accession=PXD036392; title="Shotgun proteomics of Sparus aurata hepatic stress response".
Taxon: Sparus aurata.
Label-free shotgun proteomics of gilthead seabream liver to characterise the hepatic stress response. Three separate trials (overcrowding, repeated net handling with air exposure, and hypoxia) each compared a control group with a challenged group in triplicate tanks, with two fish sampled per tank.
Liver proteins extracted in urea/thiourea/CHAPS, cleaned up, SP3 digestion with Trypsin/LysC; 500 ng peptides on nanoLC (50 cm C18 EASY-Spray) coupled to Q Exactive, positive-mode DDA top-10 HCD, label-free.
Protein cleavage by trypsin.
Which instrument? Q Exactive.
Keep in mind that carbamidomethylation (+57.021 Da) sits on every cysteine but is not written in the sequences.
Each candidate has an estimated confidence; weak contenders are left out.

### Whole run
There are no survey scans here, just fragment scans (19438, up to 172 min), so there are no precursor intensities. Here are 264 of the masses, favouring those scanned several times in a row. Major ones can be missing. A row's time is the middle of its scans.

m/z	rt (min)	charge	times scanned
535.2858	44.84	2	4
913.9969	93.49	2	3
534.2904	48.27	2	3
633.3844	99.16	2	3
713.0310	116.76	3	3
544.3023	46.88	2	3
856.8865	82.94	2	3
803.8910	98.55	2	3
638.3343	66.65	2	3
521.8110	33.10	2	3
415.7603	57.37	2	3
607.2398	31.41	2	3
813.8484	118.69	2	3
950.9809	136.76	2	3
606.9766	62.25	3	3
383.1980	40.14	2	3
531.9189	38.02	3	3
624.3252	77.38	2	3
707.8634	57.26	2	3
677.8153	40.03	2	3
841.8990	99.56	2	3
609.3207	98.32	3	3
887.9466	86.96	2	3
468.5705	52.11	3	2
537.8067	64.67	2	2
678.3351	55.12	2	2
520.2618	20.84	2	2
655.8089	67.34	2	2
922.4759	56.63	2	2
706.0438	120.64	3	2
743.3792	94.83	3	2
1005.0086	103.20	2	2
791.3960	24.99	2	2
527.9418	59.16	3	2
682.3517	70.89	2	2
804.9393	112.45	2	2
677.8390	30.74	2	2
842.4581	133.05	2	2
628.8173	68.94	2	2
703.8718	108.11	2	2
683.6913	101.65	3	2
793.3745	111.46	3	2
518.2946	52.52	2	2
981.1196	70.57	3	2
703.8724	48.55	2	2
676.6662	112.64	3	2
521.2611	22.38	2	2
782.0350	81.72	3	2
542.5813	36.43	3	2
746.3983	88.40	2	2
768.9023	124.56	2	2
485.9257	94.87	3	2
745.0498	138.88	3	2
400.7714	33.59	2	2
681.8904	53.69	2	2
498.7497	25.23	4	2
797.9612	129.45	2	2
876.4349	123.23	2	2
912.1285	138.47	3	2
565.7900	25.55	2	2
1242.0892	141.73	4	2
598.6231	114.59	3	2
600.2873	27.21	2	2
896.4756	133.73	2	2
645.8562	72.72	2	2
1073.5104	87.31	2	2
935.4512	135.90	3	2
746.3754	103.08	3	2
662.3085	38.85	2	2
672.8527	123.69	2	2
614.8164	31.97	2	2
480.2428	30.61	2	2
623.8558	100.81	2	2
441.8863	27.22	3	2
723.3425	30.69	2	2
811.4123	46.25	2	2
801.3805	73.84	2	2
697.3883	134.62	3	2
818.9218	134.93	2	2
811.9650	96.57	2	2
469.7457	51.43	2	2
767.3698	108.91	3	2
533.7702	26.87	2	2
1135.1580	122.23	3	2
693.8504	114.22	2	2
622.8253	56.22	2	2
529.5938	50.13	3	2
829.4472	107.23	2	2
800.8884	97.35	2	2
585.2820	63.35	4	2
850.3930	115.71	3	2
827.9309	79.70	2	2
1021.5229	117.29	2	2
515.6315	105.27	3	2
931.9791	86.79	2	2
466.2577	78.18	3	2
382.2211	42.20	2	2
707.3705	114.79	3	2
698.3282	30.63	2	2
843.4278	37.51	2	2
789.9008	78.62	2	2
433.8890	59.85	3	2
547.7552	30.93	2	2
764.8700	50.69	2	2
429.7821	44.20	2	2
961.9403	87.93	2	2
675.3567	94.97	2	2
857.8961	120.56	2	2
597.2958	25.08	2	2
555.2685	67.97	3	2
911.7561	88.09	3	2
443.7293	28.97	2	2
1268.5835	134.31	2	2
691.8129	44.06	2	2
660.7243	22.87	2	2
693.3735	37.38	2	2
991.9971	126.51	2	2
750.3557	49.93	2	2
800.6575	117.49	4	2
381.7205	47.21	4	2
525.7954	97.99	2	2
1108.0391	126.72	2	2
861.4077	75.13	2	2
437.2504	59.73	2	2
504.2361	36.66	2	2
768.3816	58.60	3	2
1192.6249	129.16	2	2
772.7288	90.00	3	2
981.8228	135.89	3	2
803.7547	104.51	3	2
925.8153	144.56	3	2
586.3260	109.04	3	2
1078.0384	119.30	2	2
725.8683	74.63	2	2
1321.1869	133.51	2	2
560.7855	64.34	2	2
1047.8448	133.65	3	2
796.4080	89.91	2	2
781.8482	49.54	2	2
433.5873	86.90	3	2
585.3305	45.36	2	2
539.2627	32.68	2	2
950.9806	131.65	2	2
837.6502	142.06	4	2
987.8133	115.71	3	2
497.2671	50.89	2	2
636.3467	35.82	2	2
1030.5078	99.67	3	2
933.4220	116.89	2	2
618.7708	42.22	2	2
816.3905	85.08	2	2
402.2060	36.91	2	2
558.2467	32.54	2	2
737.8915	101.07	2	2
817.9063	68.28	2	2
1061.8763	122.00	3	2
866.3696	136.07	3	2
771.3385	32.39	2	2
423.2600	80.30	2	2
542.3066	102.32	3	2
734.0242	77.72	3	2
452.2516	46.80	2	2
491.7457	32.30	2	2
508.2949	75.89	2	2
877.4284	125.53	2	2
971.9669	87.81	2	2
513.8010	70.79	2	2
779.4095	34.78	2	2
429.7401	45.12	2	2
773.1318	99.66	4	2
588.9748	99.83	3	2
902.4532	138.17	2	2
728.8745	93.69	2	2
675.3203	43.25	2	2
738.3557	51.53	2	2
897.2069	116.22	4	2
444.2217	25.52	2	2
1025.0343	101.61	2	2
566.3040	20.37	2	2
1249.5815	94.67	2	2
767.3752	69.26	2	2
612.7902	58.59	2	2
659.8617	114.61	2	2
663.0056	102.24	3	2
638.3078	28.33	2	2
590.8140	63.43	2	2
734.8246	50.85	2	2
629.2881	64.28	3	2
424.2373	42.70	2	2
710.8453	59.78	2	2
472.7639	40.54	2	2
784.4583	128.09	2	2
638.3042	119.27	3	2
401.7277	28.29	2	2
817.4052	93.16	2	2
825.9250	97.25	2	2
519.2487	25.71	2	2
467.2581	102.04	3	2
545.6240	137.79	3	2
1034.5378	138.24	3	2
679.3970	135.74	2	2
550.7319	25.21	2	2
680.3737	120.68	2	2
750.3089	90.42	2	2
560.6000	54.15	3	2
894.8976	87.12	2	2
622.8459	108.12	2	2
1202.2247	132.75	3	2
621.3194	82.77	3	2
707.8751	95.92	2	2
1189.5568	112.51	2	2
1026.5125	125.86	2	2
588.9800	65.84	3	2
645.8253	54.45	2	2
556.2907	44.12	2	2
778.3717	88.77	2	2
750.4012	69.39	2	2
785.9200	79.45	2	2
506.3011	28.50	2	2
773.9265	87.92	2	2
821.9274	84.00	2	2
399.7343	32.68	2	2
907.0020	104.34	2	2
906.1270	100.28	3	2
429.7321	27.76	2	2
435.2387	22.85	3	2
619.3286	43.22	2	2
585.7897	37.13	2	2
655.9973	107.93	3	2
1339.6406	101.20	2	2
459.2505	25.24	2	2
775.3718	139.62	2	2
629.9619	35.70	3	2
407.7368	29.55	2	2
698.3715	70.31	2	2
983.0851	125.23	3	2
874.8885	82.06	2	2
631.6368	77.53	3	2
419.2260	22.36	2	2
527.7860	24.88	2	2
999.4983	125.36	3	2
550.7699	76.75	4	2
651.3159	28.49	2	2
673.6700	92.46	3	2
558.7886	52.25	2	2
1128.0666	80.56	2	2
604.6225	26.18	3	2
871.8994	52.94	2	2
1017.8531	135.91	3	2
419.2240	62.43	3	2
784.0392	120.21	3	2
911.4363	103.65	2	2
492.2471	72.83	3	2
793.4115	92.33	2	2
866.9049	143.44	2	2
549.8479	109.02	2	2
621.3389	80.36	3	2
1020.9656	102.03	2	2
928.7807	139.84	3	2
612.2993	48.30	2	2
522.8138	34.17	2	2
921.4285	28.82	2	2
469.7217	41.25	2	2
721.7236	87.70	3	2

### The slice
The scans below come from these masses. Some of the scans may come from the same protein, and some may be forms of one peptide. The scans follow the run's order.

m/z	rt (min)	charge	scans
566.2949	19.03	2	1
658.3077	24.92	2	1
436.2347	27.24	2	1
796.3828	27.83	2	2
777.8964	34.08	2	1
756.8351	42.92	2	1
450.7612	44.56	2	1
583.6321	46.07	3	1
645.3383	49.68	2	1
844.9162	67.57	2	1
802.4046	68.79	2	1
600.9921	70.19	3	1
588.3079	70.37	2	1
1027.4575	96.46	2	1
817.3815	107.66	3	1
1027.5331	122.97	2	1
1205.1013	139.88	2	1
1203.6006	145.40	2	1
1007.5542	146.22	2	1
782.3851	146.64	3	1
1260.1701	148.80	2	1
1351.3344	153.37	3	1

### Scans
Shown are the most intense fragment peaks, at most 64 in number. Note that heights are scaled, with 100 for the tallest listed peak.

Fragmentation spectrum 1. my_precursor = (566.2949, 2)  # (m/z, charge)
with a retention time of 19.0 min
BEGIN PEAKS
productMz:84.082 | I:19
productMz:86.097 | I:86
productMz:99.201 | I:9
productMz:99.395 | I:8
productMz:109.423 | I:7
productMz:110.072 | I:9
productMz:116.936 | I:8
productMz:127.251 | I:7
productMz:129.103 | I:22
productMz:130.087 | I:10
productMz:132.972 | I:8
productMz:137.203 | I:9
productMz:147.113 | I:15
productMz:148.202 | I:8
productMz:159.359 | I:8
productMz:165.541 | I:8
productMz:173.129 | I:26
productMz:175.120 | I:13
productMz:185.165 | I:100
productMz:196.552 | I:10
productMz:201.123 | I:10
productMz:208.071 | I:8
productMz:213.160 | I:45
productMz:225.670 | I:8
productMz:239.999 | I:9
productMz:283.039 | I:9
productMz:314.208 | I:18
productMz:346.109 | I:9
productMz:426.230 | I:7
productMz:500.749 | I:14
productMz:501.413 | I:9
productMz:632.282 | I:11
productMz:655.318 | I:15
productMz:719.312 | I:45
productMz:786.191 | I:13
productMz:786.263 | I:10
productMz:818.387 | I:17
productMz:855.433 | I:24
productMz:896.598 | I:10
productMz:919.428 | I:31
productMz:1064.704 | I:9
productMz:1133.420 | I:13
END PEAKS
What each peak is: 147.113 -> y1 +K, 632.282 -> y5, 719.312 -> y6 +S, 818.387 -> y7 +V, 919.428 -> y8 +T, 213.160 -> b2 +IV, 314.208 -> b3 +T, 129.103 -> y1-H2O, 130.087 -> y1-NH3, 655.318 -> y6-CH4SO, 855.433 -> y8-CH4SO, 500.749 -> y9-H2O^2, 185.165 -> a2, 173.129 -> int VT-CO, 201.123 -> int VT, 84.082 -> K-NH3 immonium, 86.097 -> L/I immonium, 110.072 -> H immonium
ID: IVTVSSM(+15.99)NHK
P(correct): 99%

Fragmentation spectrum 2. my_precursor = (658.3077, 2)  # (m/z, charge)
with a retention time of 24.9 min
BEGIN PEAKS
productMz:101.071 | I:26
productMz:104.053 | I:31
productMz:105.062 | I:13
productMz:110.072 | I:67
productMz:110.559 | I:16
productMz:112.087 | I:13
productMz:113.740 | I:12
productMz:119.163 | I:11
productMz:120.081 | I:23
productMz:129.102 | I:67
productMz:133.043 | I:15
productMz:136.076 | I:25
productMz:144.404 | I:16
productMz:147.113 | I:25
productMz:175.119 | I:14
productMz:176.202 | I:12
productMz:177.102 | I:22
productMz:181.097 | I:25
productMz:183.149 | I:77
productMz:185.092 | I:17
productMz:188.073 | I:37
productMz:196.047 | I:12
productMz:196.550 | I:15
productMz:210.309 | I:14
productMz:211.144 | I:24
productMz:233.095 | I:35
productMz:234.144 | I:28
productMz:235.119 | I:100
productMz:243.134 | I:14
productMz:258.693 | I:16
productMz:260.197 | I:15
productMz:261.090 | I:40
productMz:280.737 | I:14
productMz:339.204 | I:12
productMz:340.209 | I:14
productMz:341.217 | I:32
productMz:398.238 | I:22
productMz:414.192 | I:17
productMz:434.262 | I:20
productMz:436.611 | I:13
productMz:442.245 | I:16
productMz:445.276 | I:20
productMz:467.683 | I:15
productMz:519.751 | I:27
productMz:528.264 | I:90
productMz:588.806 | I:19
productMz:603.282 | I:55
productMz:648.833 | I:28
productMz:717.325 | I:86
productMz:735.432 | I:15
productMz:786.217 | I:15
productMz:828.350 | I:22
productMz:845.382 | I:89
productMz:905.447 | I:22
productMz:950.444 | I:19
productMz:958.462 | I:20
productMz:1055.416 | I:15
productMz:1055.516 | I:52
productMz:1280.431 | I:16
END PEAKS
What each peak is: 175.119 -> y1 +R, 603.282 -> y6, 717.325 -> y7 +N, 845.382 -> y8 +Q, 958.462 -> y9 +L, 1055.516 -> y10 +P, 528.264 -> y10^2, 261.090 -> b2 +ME, 828.350 -> y8-NH3, 414.192 -> y8-H2O^2, 519.751 -> y10-NH3^2, 233.095 -> a2, 339.204 -> int PLQ, 101.071 -> Q immonium, 104.053 -> M immonium, 112.087 -> R-NH3 immonium
ID: MEPLQNGGGQER
P(correct): 99%

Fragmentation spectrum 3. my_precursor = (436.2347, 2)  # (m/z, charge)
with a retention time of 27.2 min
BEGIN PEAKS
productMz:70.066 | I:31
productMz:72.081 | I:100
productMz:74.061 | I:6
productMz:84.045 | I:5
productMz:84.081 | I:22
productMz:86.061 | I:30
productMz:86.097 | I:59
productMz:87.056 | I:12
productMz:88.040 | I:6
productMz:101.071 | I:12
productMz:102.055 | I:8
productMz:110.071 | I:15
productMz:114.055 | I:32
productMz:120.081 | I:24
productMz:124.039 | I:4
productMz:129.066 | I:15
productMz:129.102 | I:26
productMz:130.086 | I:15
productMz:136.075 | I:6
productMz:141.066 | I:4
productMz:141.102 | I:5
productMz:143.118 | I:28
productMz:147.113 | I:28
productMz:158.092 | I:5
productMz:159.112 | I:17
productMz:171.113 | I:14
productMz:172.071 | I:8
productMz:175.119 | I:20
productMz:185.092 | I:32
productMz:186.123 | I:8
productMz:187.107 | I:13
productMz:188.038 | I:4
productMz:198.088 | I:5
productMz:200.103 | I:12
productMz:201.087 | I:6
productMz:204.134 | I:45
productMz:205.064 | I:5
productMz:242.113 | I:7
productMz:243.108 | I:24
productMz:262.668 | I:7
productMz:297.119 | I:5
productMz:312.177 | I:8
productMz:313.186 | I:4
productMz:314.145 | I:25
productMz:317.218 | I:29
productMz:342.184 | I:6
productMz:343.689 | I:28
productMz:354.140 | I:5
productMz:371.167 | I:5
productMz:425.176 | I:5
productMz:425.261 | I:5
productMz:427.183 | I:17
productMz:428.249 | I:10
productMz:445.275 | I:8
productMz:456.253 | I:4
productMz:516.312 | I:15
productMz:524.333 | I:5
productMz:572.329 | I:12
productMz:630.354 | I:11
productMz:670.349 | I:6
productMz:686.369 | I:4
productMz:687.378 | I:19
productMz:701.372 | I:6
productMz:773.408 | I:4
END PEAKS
What each peak is: 147.113 -> y1 +K, 204.134 -> y2 +G, 317.218 -> y3 +I, 445.275 -> y4 +Q, 516.312 -> y5 +A, 630.354 -> y6 +N, 687.378 -> y7 +G, 114.055 -> b1 +(+42.01)-A, 185.092 -> b2 +A, 242.113 -> b3 +G, 129.102 -> y1-H2O, 130.086 -> y1-NH3, 186.123 -> y2-H2O, 187.107 -> y2-NH3, 428.249 -> y4-NH3, 670.349 -> y7-NH3, 86.061 -> a1, 243.108 -> int AGN, 313.186 -> int AQI, 314.145 -> int NAQ, 371.167 -> int GNAQ, 84.045 -> Q-NH3 immonium, 84.081 -> K-NH3 immonium, 86.097 -> L/I immonium, 87.056 -> N immonium, 101.071 -> Q immonium
ID: (+42.01)-AAGNAQIGK
P(correct): 99%

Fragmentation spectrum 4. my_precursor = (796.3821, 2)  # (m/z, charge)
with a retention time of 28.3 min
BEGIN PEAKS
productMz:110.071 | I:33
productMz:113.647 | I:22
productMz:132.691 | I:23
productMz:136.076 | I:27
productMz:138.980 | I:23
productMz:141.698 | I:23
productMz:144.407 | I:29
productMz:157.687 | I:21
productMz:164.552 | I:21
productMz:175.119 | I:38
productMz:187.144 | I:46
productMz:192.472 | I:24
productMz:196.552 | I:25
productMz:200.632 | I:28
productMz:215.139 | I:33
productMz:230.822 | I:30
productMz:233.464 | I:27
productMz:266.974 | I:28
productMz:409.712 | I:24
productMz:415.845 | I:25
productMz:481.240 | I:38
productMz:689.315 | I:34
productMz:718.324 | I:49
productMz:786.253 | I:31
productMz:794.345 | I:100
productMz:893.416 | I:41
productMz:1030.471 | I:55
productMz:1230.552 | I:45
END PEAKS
What each peak is: 175.119 -> y1 +R, 794.345 -> y6, 893.416 -> y7 +V, 1030.471 -> y8 +H, 1230.552 -> y10 +AE, 689.315 -> y11^2 +F, 215.139 -> b2 +TI, 187.144 -> a2, 110.071 -> H immonium
ID: TIFAEHVSDECKR
P(correct): 99%

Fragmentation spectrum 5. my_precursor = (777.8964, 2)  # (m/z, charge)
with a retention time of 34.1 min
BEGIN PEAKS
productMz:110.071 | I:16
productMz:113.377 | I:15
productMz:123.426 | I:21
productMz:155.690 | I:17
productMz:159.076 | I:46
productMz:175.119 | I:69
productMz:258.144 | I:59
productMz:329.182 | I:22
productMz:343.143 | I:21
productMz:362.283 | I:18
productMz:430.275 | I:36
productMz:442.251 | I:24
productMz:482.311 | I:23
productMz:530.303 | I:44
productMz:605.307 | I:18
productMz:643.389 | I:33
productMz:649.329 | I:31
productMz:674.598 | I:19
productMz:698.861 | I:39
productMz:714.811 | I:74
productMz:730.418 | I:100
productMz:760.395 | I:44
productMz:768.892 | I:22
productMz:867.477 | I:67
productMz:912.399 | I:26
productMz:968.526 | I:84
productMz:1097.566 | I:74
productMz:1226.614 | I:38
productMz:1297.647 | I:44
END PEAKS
What each peak is: 175.119 -> y1 +R, 530.303 -> y5, 643.389 -> y6 +L, 730.418 -> y7 +S, 867.477 -> y8 +H, 968.526 -> y9 +T, 1097.566 -> y10 +E, 1226.614 -> y11 +E, 1297.647 -> y12 +A, 649.329 -> y12^2, 698.861 -> y13^2 +V, 159.076 -> b2 +SA, 258.144 -> b3 +V, 329.182 -> b4 +A, 912.399 -> b9, 768.892 -> precursor-H2O^2, 110.071 -> H immonium
ID: SAVAEETHSLAVNAR
P(correct): 99%

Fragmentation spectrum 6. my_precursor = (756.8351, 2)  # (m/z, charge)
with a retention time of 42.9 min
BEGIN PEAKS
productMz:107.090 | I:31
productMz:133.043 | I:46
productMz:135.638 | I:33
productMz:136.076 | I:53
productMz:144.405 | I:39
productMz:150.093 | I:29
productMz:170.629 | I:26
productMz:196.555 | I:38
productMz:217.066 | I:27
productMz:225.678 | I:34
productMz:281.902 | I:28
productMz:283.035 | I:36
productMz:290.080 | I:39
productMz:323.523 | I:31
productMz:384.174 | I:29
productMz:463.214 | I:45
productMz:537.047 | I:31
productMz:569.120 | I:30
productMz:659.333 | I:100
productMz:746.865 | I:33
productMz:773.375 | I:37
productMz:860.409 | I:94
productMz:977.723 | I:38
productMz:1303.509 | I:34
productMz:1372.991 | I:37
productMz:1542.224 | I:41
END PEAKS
What each peak is: 463.214 -> y4, 659.333 -> y6 +PV, 773.375 -> y7 +N, 860.409 -> y8 +S, 133.043 -> C(cam) immonium, 136.076 -> Y immonium
ID: YSCEISNPVSNDK
P(correct): 90%

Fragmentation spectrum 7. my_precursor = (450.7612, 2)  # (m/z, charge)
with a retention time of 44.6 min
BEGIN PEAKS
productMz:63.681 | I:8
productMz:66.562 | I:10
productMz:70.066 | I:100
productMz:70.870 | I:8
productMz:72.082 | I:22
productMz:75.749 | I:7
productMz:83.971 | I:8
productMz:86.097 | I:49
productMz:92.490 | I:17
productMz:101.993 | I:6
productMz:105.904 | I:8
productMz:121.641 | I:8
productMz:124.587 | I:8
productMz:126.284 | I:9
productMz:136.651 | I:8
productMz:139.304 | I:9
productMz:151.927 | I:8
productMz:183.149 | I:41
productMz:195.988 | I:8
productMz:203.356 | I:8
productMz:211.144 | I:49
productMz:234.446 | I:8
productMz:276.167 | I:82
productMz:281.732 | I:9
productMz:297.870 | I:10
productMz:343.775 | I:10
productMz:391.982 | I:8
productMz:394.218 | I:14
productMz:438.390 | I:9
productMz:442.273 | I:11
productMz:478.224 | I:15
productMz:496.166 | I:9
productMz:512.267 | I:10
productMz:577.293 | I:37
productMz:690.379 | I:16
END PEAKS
What each peak is: 276.167 -> y2 +TR, 478.224 -> y4 +SD, 577.293 -> y5 +V, 690.379 -> y6 +L, 394.218 -> y7^2 +P, 211.144 -> b2 +IP, 183.149 -> a2, 512.267 -> int PLVSD, 70.066 -> P immonium, 72.082 -> V immonium, 86.097 -> L/I immonium
ID: IPLVSDTR
P(correct): 99%

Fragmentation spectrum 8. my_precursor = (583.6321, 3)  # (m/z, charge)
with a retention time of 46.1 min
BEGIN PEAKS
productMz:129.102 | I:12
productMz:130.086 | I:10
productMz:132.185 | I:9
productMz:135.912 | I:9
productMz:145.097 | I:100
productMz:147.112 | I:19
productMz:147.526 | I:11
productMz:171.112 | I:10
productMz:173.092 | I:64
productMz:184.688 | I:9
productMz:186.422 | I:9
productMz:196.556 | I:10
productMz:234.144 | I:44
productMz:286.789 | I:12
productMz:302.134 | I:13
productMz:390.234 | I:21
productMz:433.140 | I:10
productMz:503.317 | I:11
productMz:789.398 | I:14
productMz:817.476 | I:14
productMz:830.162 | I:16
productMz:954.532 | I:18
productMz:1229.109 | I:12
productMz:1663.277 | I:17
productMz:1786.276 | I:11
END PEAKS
What each peak is: 147.112 -> y1 +K, 234.144 -> y2 +S, 390.234 -> y4 +GV, 503.317 -> y5 +L, 817.476 -> y8 +SQV, 954.532 -> y9 +H, 173.092 -> b2 +TA, 302.134 -> b3 +E, 129.102 -> y1-H2O, 130.086 -> y1-NH3, 145.097 -> a2, 171.112 -> int LG
ID: TAESGFTTHSQVLGVSK
P(correct): 99%

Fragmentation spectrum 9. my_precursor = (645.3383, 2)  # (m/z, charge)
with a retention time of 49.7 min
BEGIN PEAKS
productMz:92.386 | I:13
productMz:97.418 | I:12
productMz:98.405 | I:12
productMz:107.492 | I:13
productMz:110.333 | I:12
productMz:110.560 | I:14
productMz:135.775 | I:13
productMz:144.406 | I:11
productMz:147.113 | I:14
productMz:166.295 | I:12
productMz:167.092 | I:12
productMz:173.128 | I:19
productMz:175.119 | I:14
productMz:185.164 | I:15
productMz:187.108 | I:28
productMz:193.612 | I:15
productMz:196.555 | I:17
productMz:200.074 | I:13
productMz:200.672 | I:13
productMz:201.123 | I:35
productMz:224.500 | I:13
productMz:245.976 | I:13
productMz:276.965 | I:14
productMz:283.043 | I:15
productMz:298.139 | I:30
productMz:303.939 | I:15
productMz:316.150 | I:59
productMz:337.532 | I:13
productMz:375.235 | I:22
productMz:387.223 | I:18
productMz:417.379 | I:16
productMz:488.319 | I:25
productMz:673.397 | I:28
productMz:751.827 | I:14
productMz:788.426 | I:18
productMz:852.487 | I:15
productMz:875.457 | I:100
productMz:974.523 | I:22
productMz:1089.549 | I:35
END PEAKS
What each peak is: 175.119 -> y1 +R, 375.235 -> y3 +TV, 488.319 -> y4 +I, 673.397 -> y6 +NA, 788.426 -> y7 +D, 875.457 -> y8 +S, 974.523 -> y9 +V, 1089.549 -> y10 +D, 201.123 -> b2 +LS, 316.150 -> b3 +D, 298.139 -> b3-H2O, 173.128 -> a2, 187.108 -> int VS
ID: LSDVSDNAITVR
P(correct): 99%

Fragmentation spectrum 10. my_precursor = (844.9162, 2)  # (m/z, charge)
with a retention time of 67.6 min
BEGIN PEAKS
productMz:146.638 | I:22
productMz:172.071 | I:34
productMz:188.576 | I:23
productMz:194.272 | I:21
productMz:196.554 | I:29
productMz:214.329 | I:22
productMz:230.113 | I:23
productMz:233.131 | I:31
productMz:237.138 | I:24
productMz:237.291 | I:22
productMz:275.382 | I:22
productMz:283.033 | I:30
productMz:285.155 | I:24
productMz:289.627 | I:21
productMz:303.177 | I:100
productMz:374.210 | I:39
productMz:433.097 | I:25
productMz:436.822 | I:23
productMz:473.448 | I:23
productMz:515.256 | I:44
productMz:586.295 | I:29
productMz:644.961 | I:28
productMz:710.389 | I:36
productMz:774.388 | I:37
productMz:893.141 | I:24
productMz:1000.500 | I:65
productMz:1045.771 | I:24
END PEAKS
What each peak is: 303.177 -> y2 +QR, 515.256 -> y4 +PD, 586.295 -> y5 +A, 1000.500 -> y9, 172.071 -> b2 +NG, 285.155 -> b3 +L
ID: NGLGPSYSEVVAPDQR
P(correct): 90%

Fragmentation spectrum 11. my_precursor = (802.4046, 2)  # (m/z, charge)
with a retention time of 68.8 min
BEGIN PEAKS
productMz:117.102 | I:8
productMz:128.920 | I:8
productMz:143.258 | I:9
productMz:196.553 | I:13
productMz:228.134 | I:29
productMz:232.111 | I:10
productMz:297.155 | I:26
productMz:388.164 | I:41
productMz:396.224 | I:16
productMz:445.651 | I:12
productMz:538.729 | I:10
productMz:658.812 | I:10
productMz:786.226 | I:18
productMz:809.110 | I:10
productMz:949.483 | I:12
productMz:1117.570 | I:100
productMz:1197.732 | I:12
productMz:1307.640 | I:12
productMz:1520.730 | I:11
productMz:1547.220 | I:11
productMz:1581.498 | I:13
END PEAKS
What each peak is: 949.483 -> y8, 1117.570 -> y10 +PA, 228.134 -> b2 +VQ, 388.164 -> b3 +C
ID: VQCVPAGLNTFQNR
P(correct): 90%

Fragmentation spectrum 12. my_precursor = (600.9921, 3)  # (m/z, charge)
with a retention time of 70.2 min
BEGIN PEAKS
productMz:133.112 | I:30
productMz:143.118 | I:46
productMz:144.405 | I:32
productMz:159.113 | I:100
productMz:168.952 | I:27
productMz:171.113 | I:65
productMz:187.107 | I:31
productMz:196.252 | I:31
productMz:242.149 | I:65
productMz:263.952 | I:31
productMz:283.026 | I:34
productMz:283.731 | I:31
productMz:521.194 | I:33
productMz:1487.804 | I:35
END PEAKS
What each peak is: 159.113 -> y3^2 +LGK, 187.107 -> b2 +SV
ID: SVDIPEQIQLHSHLGK
P(correct): 60%

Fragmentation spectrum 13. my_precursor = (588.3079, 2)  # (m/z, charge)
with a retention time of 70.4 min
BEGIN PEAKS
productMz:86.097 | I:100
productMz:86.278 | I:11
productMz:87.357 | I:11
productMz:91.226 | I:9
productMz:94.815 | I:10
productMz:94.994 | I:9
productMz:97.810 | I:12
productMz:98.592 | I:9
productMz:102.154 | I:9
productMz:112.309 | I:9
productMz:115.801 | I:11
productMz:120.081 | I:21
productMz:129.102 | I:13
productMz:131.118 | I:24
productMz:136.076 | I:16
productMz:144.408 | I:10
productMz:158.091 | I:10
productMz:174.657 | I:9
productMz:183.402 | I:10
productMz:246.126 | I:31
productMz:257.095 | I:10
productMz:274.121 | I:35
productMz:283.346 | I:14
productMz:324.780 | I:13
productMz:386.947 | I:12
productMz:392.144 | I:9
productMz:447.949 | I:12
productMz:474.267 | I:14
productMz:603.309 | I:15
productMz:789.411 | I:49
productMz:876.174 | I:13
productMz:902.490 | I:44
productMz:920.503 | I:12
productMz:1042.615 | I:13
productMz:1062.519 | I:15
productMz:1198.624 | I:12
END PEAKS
What each peak is: 474.267 -> y4, 603.309 -> y5 +E, 789.411 -> y7 +SV, 902.490 -> y8 +L, 1062.519 -> y9 +C, 274.121 -> b2 +IC, 158.091 -> y1-NH3, 246.126 -> a2, 86.097 -> L/I immonium
ID: ICLSVEEAVR
P(correct): 99%

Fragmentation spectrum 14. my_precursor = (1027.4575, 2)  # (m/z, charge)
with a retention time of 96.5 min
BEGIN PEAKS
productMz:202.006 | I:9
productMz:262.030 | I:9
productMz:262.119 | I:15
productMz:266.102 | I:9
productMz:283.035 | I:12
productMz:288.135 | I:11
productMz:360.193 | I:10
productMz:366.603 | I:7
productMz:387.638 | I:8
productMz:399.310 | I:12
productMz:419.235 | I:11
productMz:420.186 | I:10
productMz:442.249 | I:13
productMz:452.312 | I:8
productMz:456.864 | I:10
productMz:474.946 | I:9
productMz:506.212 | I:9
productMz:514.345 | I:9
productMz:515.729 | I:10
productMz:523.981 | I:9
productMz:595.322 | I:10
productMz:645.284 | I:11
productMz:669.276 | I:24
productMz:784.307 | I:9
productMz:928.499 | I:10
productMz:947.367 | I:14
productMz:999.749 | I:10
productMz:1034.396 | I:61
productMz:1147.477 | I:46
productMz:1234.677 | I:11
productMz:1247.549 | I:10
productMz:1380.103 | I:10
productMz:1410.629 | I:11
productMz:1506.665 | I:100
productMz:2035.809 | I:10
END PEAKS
What each peak is: 506.212 -> y4, 669.276 -> y5 +Y, 784.307 -> y6 +D, 947.367 -> y7 +Y, 1034.396 -> y8 +S, 1147.477 -> y9 +I, 1506.665 -> y12 +PYV, 420.186 -> b4, 288.135 -> b3-H2O, 262.119 -> int FN, 360.193 -> int PYV
ID: GTFNQPYVISYDYNCGR
P(correct): 99%

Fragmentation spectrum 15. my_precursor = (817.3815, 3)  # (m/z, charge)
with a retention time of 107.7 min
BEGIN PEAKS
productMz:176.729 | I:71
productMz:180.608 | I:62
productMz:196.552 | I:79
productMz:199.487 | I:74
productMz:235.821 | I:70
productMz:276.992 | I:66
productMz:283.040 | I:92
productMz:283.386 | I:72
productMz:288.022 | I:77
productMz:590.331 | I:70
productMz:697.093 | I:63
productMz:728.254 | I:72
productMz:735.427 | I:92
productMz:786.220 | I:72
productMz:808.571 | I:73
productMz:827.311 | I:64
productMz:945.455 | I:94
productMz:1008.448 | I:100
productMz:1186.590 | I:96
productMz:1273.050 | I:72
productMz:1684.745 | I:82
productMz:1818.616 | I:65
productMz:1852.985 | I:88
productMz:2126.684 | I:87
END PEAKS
What each peak is: none
ID: unassigned

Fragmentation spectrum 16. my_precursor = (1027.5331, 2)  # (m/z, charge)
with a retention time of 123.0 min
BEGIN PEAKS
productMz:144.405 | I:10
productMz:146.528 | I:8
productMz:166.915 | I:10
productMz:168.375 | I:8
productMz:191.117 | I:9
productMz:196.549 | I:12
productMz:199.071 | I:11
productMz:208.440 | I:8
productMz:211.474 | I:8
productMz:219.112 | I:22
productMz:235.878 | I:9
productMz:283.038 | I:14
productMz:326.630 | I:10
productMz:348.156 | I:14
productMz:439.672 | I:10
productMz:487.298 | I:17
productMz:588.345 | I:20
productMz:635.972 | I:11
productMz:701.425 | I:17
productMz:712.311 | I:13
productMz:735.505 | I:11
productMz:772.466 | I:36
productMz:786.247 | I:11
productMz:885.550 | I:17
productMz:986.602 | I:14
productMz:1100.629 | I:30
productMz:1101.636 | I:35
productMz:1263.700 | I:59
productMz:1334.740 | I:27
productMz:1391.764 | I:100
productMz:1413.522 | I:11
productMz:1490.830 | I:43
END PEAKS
What each peak is: 487.298 -> y4, 588.345 -> y5 +T, 701.425 -> y6 +L, 772.466 -> y7 +A, 885.550 -> y8 +I, 986.602 -> y9 +T, 1263.700 -> y11 +YN, 1334.740 -> y12 +A, 1391.764 -> y13 +G, 1490.830 -> y14 +V, 219.112 -> b2 +FA, 348.156 -> b3 +E, 191.117 -> a2
ID: FAESEVGAYNTIALTALQR
P(correct): 99%

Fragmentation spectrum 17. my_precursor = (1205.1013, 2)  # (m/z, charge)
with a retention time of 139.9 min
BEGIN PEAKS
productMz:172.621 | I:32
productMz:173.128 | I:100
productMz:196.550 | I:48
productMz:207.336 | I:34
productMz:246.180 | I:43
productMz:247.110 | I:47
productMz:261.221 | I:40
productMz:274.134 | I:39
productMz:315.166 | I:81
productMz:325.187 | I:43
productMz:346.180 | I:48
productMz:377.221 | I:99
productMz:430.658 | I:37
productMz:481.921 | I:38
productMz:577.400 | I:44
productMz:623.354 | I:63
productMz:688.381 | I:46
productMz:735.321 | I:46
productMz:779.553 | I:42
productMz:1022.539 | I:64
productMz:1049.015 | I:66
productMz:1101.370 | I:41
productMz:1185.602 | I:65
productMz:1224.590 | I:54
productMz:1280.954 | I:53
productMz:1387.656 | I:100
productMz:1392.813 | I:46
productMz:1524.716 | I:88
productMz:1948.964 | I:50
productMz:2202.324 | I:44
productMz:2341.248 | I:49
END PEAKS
What each peak is: 246.180 -> y2 +VK, 377.221 -> y3 +M, 623.354 -> y5 +FV, 1224.590 -> y11, 1387.656 -> y12 +Y, 1524.716 -> y13 +H, 315.166 -> b3 +SIN, 1022.539 -> b10, 1185.602 -> b11 +Y, 173.128 -> a2, 325.187 -> int INP
ID: SINPLGGFVHYGDVTNDFVMVK
P(correct): 90%

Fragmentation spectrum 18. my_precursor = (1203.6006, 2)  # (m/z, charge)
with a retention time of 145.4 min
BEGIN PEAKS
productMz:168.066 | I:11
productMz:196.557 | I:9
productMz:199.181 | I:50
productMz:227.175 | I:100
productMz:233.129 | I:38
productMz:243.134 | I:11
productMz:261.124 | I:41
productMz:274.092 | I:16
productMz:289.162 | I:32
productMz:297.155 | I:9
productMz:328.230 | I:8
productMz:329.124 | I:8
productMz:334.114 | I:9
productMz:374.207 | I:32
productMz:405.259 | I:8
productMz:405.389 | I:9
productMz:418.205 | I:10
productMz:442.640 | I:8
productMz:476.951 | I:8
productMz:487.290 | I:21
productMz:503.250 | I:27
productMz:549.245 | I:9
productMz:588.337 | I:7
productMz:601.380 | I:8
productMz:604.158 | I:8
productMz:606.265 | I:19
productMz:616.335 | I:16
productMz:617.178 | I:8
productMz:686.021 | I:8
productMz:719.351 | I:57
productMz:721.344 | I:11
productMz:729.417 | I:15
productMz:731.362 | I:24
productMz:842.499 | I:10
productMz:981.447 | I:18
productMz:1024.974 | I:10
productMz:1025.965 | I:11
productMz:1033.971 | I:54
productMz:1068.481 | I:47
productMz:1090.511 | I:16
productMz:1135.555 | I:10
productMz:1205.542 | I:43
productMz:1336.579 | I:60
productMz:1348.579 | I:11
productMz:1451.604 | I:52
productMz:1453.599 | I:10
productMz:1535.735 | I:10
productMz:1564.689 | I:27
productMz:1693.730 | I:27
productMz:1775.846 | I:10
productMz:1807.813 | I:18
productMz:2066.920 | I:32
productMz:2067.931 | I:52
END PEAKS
What each peak is: 289.162 -> y2 +NR, 418.205 -> y3 +E, 549.245 -> y4 +M, 606.265 -> y5 +G, 719.351 -> y6 +L, 981.447 -> y8 +FD, 1068.481 -> y9 +S, 1205.542 -> y10 +H, 1336.579 -> y11 +M, 1451.604 -> y12 +D, 1564.689 -> y13 +L, 1693.730 -> y14 +E, 2066.920 -> y17 +PYL, 1033.971 -> y17^2, 1090.511 -> y18^2 +L, 227.175 -> b2 +LI, 842.499 -> b7, 199.181 -> a2, 233.129 -> int PY-CO, 243.134 -> int LE, 261.124 -> int PY, 374.207 -> int LPY, 487.290 -> int ILPY, 503.250 -> int PYLE, 616.335 -> int PYLEL, 731.362 -> int PYLELD, 2067.931 -> y17 13C
ID: LILPYLELDMHSFDLGMENR
P(correct): 99%

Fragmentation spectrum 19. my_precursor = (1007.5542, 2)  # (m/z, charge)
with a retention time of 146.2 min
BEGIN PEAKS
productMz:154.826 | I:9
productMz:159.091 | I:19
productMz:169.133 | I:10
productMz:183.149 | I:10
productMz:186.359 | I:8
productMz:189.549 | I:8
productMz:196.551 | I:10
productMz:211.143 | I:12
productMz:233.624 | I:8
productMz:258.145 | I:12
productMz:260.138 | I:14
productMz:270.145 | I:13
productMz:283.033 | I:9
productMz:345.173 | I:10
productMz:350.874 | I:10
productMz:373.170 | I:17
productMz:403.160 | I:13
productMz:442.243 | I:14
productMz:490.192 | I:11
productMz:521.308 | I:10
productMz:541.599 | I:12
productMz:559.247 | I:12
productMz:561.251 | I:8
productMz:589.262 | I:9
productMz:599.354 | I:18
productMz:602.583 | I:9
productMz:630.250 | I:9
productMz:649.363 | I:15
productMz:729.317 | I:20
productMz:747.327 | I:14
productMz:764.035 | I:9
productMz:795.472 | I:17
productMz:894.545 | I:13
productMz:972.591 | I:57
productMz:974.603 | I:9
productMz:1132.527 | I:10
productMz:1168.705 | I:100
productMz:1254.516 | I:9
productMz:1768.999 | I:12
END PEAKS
What each peak is: 521.308 -> y5, 649.363 -> y6 +Q, 972.591 -> y9 +PLL, 1168.705 -> y11 +PV, 589.262 -> b5, 747.327 -> b7 +TG, 258.145 -> y3-NH3, 270.145 -> b3-H2O, 729.317 -> b7-H2O, 183.149 -> int PL-CO, 211.143 -> int PL, 373.170 -> int DTGV, 403.160 -> int TWD, 490.192 -> int STWD, 599.354 -> int PLLQF, 159.091 -> W immonium
ID: VSTWDTGVPVPLLQFVGAK
P(correct): 90%

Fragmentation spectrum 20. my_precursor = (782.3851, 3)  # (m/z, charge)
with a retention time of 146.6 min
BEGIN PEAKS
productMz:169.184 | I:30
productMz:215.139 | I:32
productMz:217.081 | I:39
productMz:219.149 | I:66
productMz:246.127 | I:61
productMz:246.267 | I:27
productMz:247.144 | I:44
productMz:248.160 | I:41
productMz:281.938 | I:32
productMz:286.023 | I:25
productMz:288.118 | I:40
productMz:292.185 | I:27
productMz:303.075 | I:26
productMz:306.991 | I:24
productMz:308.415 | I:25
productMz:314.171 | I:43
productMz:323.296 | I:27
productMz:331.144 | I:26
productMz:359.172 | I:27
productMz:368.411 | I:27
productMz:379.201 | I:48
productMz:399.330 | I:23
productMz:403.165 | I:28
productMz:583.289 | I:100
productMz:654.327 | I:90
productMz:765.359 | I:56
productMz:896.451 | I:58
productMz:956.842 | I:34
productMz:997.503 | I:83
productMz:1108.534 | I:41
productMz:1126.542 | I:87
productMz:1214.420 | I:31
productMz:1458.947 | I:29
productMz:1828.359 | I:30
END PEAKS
What each peak is: 248.160 -> y2 +TK, 379.201 -> y3 +M, 583.289 -> y5 +GF, 654.327 -> y6 +A, 896.451 -> y8 +IE, 997.503 -> y9 +T, 1126.542 -> y10 +E, 247.144 -> b2 +VF, 765.359 -> y7-H2O, 1108.534 -> y10-H2O, 219.149 -> a2, 215.139 -> int TI, 217.081 -> int SE, 288.118 -> int SEA, 314.171 -> int EAL, 331.144 -> int AVC, 403.165 -> int CIE
ID: VFSEALEAVCIETIEAGFMTK
P(correct): 90%

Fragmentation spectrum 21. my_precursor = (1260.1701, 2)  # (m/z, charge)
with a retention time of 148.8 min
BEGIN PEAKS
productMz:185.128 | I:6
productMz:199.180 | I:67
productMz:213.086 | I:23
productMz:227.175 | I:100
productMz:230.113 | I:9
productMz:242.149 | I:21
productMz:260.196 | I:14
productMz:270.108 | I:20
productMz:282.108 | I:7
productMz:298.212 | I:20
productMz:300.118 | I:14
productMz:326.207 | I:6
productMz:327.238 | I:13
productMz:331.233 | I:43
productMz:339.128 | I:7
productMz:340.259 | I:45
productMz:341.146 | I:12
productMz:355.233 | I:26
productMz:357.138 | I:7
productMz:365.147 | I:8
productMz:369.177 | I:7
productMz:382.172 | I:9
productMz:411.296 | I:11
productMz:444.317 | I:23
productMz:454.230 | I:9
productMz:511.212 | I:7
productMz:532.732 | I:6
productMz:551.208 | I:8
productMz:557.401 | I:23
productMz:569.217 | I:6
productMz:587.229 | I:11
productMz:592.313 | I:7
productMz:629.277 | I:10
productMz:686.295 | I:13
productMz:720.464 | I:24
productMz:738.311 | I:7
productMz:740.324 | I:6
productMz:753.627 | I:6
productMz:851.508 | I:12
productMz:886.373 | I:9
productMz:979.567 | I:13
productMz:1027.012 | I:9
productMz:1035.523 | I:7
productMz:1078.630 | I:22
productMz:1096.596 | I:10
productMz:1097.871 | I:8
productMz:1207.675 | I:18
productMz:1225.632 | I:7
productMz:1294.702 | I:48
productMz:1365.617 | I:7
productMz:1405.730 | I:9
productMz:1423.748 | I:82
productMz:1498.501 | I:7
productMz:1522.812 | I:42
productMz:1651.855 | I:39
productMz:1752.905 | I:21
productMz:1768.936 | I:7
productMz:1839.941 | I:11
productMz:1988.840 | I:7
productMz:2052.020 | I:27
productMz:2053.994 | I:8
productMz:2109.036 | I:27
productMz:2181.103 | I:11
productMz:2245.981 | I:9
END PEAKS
What each peak is: 260.196 -> y2 +LK, 331.233 -> y3 +A, 444.317 -> y4 +L, 557.401 -> y5 +L, 720.464 -> y6 +Y, 851.508 -> y7 +M, 979.567 -> y8 +Q, 1078.630 -> y9 +V, 1207.675 -> y10 +E, 1294.702 -> y11 +S, 1423.748 -> y12 +E, 1522.812 -> y13 +V, 1651.855 -> y14 +E, 1752.905 -> y15 +T, 1839.941 -> y16 +S, 2052.020 -> y18 +PD, 2109.036 -> y19 +G, 227.175 -> b2 +LI, 340.259 -> b3 +L, 411.296 -> b4 +A, 1096.596 -> b11, 1225.632 -> b12 +E, 1405.730 -> y12-H2O, 199.180 -> a2, 185.128 -> int LA, 213.086 -> int PD, 242.149 -> int LAG, 270.108 -> int GPD, 282.108 -> int PDS-H2O, 298.212 -> int ILA, 300.118 -> int PDS, 341.146 -> int AGPD, 355.233 -> int ILAG, 357.138 -> int GPDS, 629.277 -> int PDSTEV
ID: LILAGPDSTEVESEVQMYLLALK
P(correct): 99%

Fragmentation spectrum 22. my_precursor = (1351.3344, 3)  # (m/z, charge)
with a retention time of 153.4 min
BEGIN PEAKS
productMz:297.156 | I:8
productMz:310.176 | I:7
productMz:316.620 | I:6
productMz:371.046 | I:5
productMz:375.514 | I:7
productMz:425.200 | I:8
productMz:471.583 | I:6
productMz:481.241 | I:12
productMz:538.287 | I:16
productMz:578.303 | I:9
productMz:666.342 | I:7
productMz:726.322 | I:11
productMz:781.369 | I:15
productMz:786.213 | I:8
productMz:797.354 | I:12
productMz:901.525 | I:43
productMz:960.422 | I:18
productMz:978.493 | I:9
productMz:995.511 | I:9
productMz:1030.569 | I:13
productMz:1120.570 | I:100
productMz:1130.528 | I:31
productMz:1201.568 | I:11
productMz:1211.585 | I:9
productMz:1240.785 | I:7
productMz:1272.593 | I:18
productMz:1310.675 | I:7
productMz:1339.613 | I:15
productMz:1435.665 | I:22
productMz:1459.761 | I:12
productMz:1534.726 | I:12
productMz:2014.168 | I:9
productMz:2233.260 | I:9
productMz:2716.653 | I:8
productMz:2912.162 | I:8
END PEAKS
What each peak is: 310.176 -> y2 +YK, 481.241 -> y4 +GN, 726.322 -> y6 +NM, 797.354 -> y7 +A, 960.422 -> y8 +Y, 1130.528 -> y10 +GL, 1201.568 -> y11 +A, 1272.593 -> y12 +A, 1435.665 -> y13 +Y, 1534.726 -> y14 +V, 995.511 -> b9, 978.493 -> b9-NH3, 297.156 -> int PAQ
ID: QTPAQLEQVATAAGLSAEEYQAFLVYAAGLYANMGNYK
P(correct): 90%

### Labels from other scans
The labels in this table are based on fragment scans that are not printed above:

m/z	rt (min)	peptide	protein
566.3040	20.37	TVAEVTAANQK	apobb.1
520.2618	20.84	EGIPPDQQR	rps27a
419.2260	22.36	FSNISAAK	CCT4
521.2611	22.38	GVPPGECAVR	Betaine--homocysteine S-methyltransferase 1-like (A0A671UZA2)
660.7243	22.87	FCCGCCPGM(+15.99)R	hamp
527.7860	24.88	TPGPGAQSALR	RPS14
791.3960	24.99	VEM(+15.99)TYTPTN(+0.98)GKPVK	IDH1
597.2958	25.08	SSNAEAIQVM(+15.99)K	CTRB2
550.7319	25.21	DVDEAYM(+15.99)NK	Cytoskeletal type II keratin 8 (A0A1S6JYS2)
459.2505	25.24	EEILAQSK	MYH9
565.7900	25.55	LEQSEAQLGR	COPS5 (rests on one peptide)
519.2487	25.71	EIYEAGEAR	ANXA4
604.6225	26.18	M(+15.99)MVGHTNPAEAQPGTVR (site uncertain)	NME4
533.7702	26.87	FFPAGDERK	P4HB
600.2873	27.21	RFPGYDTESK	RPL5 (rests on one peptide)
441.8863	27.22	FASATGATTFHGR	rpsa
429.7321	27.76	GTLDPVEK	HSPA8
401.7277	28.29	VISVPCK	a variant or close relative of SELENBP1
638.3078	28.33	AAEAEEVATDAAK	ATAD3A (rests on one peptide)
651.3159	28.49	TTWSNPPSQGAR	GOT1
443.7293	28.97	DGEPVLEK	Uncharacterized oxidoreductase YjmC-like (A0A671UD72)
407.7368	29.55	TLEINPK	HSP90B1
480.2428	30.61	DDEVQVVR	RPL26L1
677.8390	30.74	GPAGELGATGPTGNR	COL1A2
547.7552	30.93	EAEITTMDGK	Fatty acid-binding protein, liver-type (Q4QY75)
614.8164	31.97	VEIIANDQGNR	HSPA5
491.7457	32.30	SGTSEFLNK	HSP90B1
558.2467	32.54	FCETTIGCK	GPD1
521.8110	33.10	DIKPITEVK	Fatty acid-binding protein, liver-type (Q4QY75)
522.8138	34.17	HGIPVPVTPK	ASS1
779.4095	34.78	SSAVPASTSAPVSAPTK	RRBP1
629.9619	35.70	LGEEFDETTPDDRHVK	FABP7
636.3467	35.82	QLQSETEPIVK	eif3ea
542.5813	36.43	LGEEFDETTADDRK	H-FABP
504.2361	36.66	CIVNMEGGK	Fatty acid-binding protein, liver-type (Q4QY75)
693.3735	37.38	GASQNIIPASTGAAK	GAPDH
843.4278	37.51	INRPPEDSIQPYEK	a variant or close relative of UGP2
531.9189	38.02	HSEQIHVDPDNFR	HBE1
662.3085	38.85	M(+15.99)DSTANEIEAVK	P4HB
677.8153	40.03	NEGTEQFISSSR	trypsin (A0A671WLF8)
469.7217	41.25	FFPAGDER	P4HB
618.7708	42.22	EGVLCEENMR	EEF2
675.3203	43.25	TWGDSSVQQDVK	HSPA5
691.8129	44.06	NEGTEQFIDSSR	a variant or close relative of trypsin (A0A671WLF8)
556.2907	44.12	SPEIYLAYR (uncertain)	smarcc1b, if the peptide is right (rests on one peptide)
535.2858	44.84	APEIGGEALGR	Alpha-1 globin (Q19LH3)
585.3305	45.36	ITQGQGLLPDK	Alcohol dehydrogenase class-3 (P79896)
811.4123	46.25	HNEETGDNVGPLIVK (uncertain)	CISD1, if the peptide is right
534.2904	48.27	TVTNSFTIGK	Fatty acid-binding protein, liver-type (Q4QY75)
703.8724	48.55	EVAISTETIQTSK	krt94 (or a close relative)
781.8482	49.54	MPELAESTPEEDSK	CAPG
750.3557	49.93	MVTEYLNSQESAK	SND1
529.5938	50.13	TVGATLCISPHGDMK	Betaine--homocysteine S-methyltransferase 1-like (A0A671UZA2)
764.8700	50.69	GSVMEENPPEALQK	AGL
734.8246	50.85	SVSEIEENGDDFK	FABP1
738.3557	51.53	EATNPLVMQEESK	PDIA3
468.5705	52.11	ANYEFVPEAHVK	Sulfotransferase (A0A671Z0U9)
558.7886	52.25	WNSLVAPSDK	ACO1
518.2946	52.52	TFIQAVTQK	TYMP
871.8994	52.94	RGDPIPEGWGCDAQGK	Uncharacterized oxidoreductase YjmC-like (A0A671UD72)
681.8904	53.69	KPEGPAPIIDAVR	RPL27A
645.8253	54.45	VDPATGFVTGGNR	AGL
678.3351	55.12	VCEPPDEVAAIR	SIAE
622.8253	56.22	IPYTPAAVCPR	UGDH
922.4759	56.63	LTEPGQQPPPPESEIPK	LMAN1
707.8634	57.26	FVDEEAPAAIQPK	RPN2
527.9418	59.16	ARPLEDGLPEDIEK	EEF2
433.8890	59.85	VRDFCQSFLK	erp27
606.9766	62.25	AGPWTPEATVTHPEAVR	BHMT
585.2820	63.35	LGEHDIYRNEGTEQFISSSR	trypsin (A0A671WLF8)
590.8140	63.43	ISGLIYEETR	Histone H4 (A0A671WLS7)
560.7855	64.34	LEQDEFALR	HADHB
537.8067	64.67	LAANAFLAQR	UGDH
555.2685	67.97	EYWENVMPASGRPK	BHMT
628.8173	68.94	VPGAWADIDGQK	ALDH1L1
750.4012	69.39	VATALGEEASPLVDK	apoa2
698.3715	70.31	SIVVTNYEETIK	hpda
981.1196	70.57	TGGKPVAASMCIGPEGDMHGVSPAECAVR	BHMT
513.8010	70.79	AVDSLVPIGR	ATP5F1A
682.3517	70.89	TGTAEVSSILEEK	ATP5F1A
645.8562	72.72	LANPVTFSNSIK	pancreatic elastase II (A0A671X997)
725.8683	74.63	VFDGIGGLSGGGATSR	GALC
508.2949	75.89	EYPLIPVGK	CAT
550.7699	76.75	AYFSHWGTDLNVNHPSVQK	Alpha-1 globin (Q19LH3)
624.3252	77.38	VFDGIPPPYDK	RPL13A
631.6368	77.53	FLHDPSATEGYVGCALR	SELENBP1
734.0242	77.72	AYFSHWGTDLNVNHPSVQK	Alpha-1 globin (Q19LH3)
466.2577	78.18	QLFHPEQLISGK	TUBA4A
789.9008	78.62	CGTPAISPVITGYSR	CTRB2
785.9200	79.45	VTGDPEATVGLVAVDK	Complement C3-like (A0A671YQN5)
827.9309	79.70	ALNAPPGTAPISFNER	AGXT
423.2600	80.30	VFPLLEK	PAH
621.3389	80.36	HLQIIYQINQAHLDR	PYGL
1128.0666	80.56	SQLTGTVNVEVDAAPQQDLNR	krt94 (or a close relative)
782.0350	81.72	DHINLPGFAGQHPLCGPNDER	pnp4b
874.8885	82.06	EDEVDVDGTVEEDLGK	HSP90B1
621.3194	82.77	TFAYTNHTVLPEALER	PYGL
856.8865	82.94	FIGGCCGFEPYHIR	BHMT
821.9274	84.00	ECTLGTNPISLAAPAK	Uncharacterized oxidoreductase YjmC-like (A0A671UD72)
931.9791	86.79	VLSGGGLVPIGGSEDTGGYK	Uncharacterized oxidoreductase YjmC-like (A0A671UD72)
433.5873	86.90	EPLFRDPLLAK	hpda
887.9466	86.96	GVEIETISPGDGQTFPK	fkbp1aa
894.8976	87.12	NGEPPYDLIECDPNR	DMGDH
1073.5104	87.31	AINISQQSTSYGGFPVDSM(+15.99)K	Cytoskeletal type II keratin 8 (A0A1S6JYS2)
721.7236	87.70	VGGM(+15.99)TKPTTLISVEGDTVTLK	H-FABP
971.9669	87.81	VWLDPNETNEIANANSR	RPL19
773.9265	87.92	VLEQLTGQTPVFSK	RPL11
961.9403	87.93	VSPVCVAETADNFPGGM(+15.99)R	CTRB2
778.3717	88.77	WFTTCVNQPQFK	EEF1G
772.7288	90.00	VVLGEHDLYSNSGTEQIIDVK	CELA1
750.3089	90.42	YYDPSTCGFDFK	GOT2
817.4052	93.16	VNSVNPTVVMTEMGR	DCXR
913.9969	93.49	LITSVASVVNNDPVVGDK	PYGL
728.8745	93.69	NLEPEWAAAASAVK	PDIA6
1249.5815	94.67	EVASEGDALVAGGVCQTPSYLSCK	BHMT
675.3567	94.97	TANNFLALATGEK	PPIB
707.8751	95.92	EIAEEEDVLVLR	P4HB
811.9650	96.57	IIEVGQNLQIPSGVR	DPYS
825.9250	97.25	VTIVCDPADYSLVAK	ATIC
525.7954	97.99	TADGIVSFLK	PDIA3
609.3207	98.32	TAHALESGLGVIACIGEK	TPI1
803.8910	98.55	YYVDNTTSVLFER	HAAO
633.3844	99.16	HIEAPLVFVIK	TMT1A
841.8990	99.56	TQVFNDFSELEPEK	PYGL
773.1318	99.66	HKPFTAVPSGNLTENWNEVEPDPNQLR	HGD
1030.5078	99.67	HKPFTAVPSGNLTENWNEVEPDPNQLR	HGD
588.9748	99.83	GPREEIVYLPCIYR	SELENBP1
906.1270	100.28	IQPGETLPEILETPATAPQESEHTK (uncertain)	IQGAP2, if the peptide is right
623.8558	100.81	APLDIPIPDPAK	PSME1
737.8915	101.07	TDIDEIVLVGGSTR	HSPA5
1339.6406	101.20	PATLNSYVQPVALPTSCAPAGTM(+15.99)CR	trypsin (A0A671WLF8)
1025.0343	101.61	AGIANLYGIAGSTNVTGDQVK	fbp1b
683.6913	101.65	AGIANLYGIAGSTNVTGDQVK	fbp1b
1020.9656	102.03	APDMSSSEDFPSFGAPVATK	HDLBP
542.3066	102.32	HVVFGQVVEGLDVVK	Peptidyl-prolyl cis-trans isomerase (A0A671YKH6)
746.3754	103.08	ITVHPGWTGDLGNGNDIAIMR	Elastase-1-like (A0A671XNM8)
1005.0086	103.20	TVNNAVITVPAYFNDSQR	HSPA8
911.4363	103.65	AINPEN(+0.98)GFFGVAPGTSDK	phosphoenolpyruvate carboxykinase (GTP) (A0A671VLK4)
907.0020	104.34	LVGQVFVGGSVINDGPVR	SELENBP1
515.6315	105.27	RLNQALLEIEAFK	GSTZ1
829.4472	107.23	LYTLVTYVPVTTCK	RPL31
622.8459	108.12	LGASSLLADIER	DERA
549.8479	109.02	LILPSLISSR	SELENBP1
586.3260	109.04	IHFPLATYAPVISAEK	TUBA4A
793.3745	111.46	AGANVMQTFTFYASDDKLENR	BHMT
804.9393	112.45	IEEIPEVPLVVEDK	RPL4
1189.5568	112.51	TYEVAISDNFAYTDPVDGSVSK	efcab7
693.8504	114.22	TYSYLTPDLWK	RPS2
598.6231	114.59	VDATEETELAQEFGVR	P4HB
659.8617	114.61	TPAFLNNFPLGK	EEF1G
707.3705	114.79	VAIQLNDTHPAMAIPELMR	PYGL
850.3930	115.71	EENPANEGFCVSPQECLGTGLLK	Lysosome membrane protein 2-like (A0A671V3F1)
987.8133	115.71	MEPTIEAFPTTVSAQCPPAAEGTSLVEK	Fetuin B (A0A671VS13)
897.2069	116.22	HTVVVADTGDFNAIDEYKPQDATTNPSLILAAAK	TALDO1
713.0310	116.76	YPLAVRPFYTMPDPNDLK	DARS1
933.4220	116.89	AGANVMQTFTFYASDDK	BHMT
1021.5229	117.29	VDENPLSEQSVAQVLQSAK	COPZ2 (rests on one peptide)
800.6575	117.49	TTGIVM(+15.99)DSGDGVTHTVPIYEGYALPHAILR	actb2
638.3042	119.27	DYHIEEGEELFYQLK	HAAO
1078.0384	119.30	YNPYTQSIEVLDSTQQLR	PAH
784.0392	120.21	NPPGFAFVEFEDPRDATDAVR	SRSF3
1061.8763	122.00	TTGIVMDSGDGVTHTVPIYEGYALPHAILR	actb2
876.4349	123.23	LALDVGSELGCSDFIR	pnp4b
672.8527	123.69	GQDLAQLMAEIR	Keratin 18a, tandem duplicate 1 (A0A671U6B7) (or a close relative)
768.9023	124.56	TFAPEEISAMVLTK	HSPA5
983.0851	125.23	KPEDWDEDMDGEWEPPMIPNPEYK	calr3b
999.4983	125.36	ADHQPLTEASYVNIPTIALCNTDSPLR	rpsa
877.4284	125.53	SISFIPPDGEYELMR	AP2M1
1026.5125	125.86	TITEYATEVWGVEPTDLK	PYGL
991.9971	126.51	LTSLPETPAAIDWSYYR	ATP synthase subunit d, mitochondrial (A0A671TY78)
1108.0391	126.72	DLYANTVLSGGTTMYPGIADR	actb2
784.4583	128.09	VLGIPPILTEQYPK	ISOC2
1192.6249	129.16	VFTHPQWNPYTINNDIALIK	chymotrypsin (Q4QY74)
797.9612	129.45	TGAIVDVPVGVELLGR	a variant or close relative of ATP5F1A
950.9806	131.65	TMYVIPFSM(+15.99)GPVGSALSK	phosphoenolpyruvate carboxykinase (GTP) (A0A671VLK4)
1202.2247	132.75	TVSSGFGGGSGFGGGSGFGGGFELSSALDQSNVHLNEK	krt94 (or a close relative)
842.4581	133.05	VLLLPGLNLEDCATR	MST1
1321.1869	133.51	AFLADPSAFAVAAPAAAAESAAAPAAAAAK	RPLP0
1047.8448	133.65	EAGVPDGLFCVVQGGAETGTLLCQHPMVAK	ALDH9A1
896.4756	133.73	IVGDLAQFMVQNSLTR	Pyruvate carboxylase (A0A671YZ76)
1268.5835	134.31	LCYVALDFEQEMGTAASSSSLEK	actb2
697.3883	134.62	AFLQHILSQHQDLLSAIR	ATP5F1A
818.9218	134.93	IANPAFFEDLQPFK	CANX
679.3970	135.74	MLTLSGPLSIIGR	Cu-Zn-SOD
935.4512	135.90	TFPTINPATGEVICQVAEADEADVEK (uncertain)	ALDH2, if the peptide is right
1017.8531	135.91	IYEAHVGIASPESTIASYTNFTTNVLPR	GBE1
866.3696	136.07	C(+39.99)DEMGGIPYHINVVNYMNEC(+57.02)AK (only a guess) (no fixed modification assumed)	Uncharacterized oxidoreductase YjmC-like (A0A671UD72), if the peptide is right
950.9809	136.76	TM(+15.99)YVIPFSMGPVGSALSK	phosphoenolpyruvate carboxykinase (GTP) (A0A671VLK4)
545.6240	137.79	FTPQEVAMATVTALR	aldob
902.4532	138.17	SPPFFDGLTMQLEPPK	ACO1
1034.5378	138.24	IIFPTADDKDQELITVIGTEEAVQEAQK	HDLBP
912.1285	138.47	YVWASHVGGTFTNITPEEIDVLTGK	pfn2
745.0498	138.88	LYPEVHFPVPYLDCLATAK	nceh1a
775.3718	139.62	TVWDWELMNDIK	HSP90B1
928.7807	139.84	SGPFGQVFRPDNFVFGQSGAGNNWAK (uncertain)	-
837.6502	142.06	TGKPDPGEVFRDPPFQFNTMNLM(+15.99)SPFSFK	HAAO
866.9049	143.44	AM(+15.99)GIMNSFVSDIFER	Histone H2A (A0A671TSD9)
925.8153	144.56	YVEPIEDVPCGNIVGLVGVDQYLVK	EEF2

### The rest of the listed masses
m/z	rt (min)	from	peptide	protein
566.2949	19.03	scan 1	IVTVSSM(+15.99)NHK	Zgc:64106 (A0A671U413)
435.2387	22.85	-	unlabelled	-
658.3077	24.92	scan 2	MEPLQNGGGQER	NFS1
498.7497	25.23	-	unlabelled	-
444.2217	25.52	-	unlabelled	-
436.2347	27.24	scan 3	(+42.01)-AAGNAQIGK	PRDX1
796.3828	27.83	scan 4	TIFAEHVSDECKR	RPL3
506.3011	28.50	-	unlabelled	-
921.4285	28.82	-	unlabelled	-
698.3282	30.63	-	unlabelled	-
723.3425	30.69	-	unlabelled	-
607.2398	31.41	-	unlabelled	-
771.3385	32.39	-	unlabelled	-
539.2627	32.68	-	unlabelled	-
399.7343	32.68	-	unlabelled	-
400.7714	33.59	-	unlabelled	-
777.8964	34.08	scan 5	SAVAEETHSLAVNAR	MTTP
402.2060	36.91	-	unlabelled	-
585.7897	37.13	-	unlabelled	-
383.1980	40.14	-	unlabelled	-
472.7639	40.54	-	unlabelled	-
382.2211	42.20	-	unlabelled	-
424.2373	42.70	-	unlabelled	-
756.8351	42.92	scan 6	YSCEISNPVSNDK	Carcinoembryonic antigen-related cell adhesion molecule 6-like (A0A671W9P8)
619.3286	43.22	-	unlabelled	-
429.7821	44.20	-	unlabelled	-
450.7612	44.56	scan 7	IPLVSDTR	PRDX1
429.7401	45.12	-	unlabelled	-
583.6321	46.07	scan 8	TAESGFTTHSQVLGVSK	MTTP
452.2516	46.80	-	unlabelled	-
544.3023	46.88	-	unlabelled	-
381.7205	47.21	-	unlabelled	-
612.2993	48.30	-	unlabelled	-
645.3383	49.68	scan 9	LSDVSDNAITVR	FN1
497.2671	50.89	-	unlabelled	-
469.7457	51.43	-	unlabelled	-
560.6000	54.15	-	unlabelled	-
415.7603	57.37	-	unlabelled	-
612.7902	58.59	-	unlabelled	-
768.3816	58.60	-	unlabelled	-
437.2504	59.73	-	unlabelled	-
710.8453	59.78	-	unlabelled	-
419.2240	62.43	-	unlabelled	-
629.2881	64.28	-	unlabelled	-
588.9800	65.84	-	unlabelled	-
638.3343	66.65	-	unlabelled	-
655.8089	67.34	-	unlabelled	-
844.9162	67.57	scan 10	NGLGPSYSEVVAPDQR	FN1
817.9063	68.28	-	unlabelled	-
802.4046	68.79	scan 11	VQCVPAGLNTFQNR	MYG1
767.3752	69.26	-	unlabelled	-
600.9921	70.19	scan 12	SVDIPEQIQLHSHLGK (uncertain)	DHTKD1, if the peptide is right
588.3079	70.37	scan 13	ICLSVEEAVR	CRYM
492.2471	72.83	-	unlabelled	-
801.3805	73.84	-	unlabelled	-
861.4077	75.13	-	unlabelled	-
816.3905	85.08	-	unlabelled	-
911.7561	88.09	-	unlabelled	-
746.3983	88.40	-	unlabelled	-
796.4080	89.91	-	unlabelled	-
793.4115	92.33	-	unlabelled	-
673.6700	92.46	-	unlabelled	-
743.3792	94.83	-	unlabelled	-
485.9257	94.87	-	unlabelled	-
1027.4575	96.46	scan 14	GTFNQPYVISYDYNCGR	Phospholipase A2 (A0A671X8K3)
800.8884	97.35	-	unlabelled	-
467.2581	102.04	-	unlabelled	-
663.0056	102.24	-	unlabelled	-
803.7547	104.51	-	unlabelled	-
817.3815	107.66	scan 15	unlabelled	-
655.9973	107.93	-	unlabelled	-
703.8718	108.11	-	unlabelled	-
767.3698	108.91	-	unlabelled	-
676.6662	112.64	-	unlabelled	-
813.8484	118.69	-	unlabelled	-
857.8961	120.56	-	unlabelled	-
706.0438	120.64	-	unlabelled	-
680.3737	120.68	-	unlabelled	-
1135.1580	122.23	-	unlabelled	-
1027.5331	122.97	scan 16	FAESEVGAYNTIALTALQR	MTTP
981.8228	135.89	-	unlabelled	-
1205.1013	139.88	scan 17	SINPLGGFVHYGDVTNDFVMVK	RPL3
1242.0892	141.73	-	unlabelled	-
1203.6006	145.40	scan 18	LILPYLELDMHSFDLGMENR	IDH1
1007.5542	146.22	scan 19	VSTWDTGVPVPLLQFVGAK	DHTKD1
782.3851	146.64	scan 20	VFSEALEAVCIETIEAGFMTK	IDH1
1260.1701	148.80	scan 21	LILAGPDSTEVESEVQMYLLALK	MTTP
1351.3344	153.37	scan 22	QTPAQLEQVATAAGLSAEEYQAFLVYAAGLYANMGNYK	DPP3

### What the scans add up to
- Scans 3 and 7: 2 peptides of Peroxiredoxin-1 (PRDX1, A0A671UQR2). These scans cover residues 2-10 and 102-109 of its 198 residues.
- Scans 4 and 17: 2 peptides of Large ribosomal subunit protein uL3 (RPL3, A0A671X145). These scans cover residues 116-128 and 325-346 of its 415 residues.
- Scans 5, 8, 16 and 21: 4 peptides of Microsomal triglyceride transfer protein (MTTP, A0A671WSY9). These scans cover residues 202-218, 235-249, 462-484 and 498-516 of its 893 residues.
- Scans 9 and 10: 2 peptides of Fibronectin (FN1, A0A671XPU4). These scans cover residues 1612-1623 and 1642-1657 of its 2413 residues.
- Scans 18 and 20: 2 peptides of Isocitrate dehydrogenase [NADP] (IDH1, A0A671YFF8). These scans cover residues 36-55 and 359-379 of its 420 residues.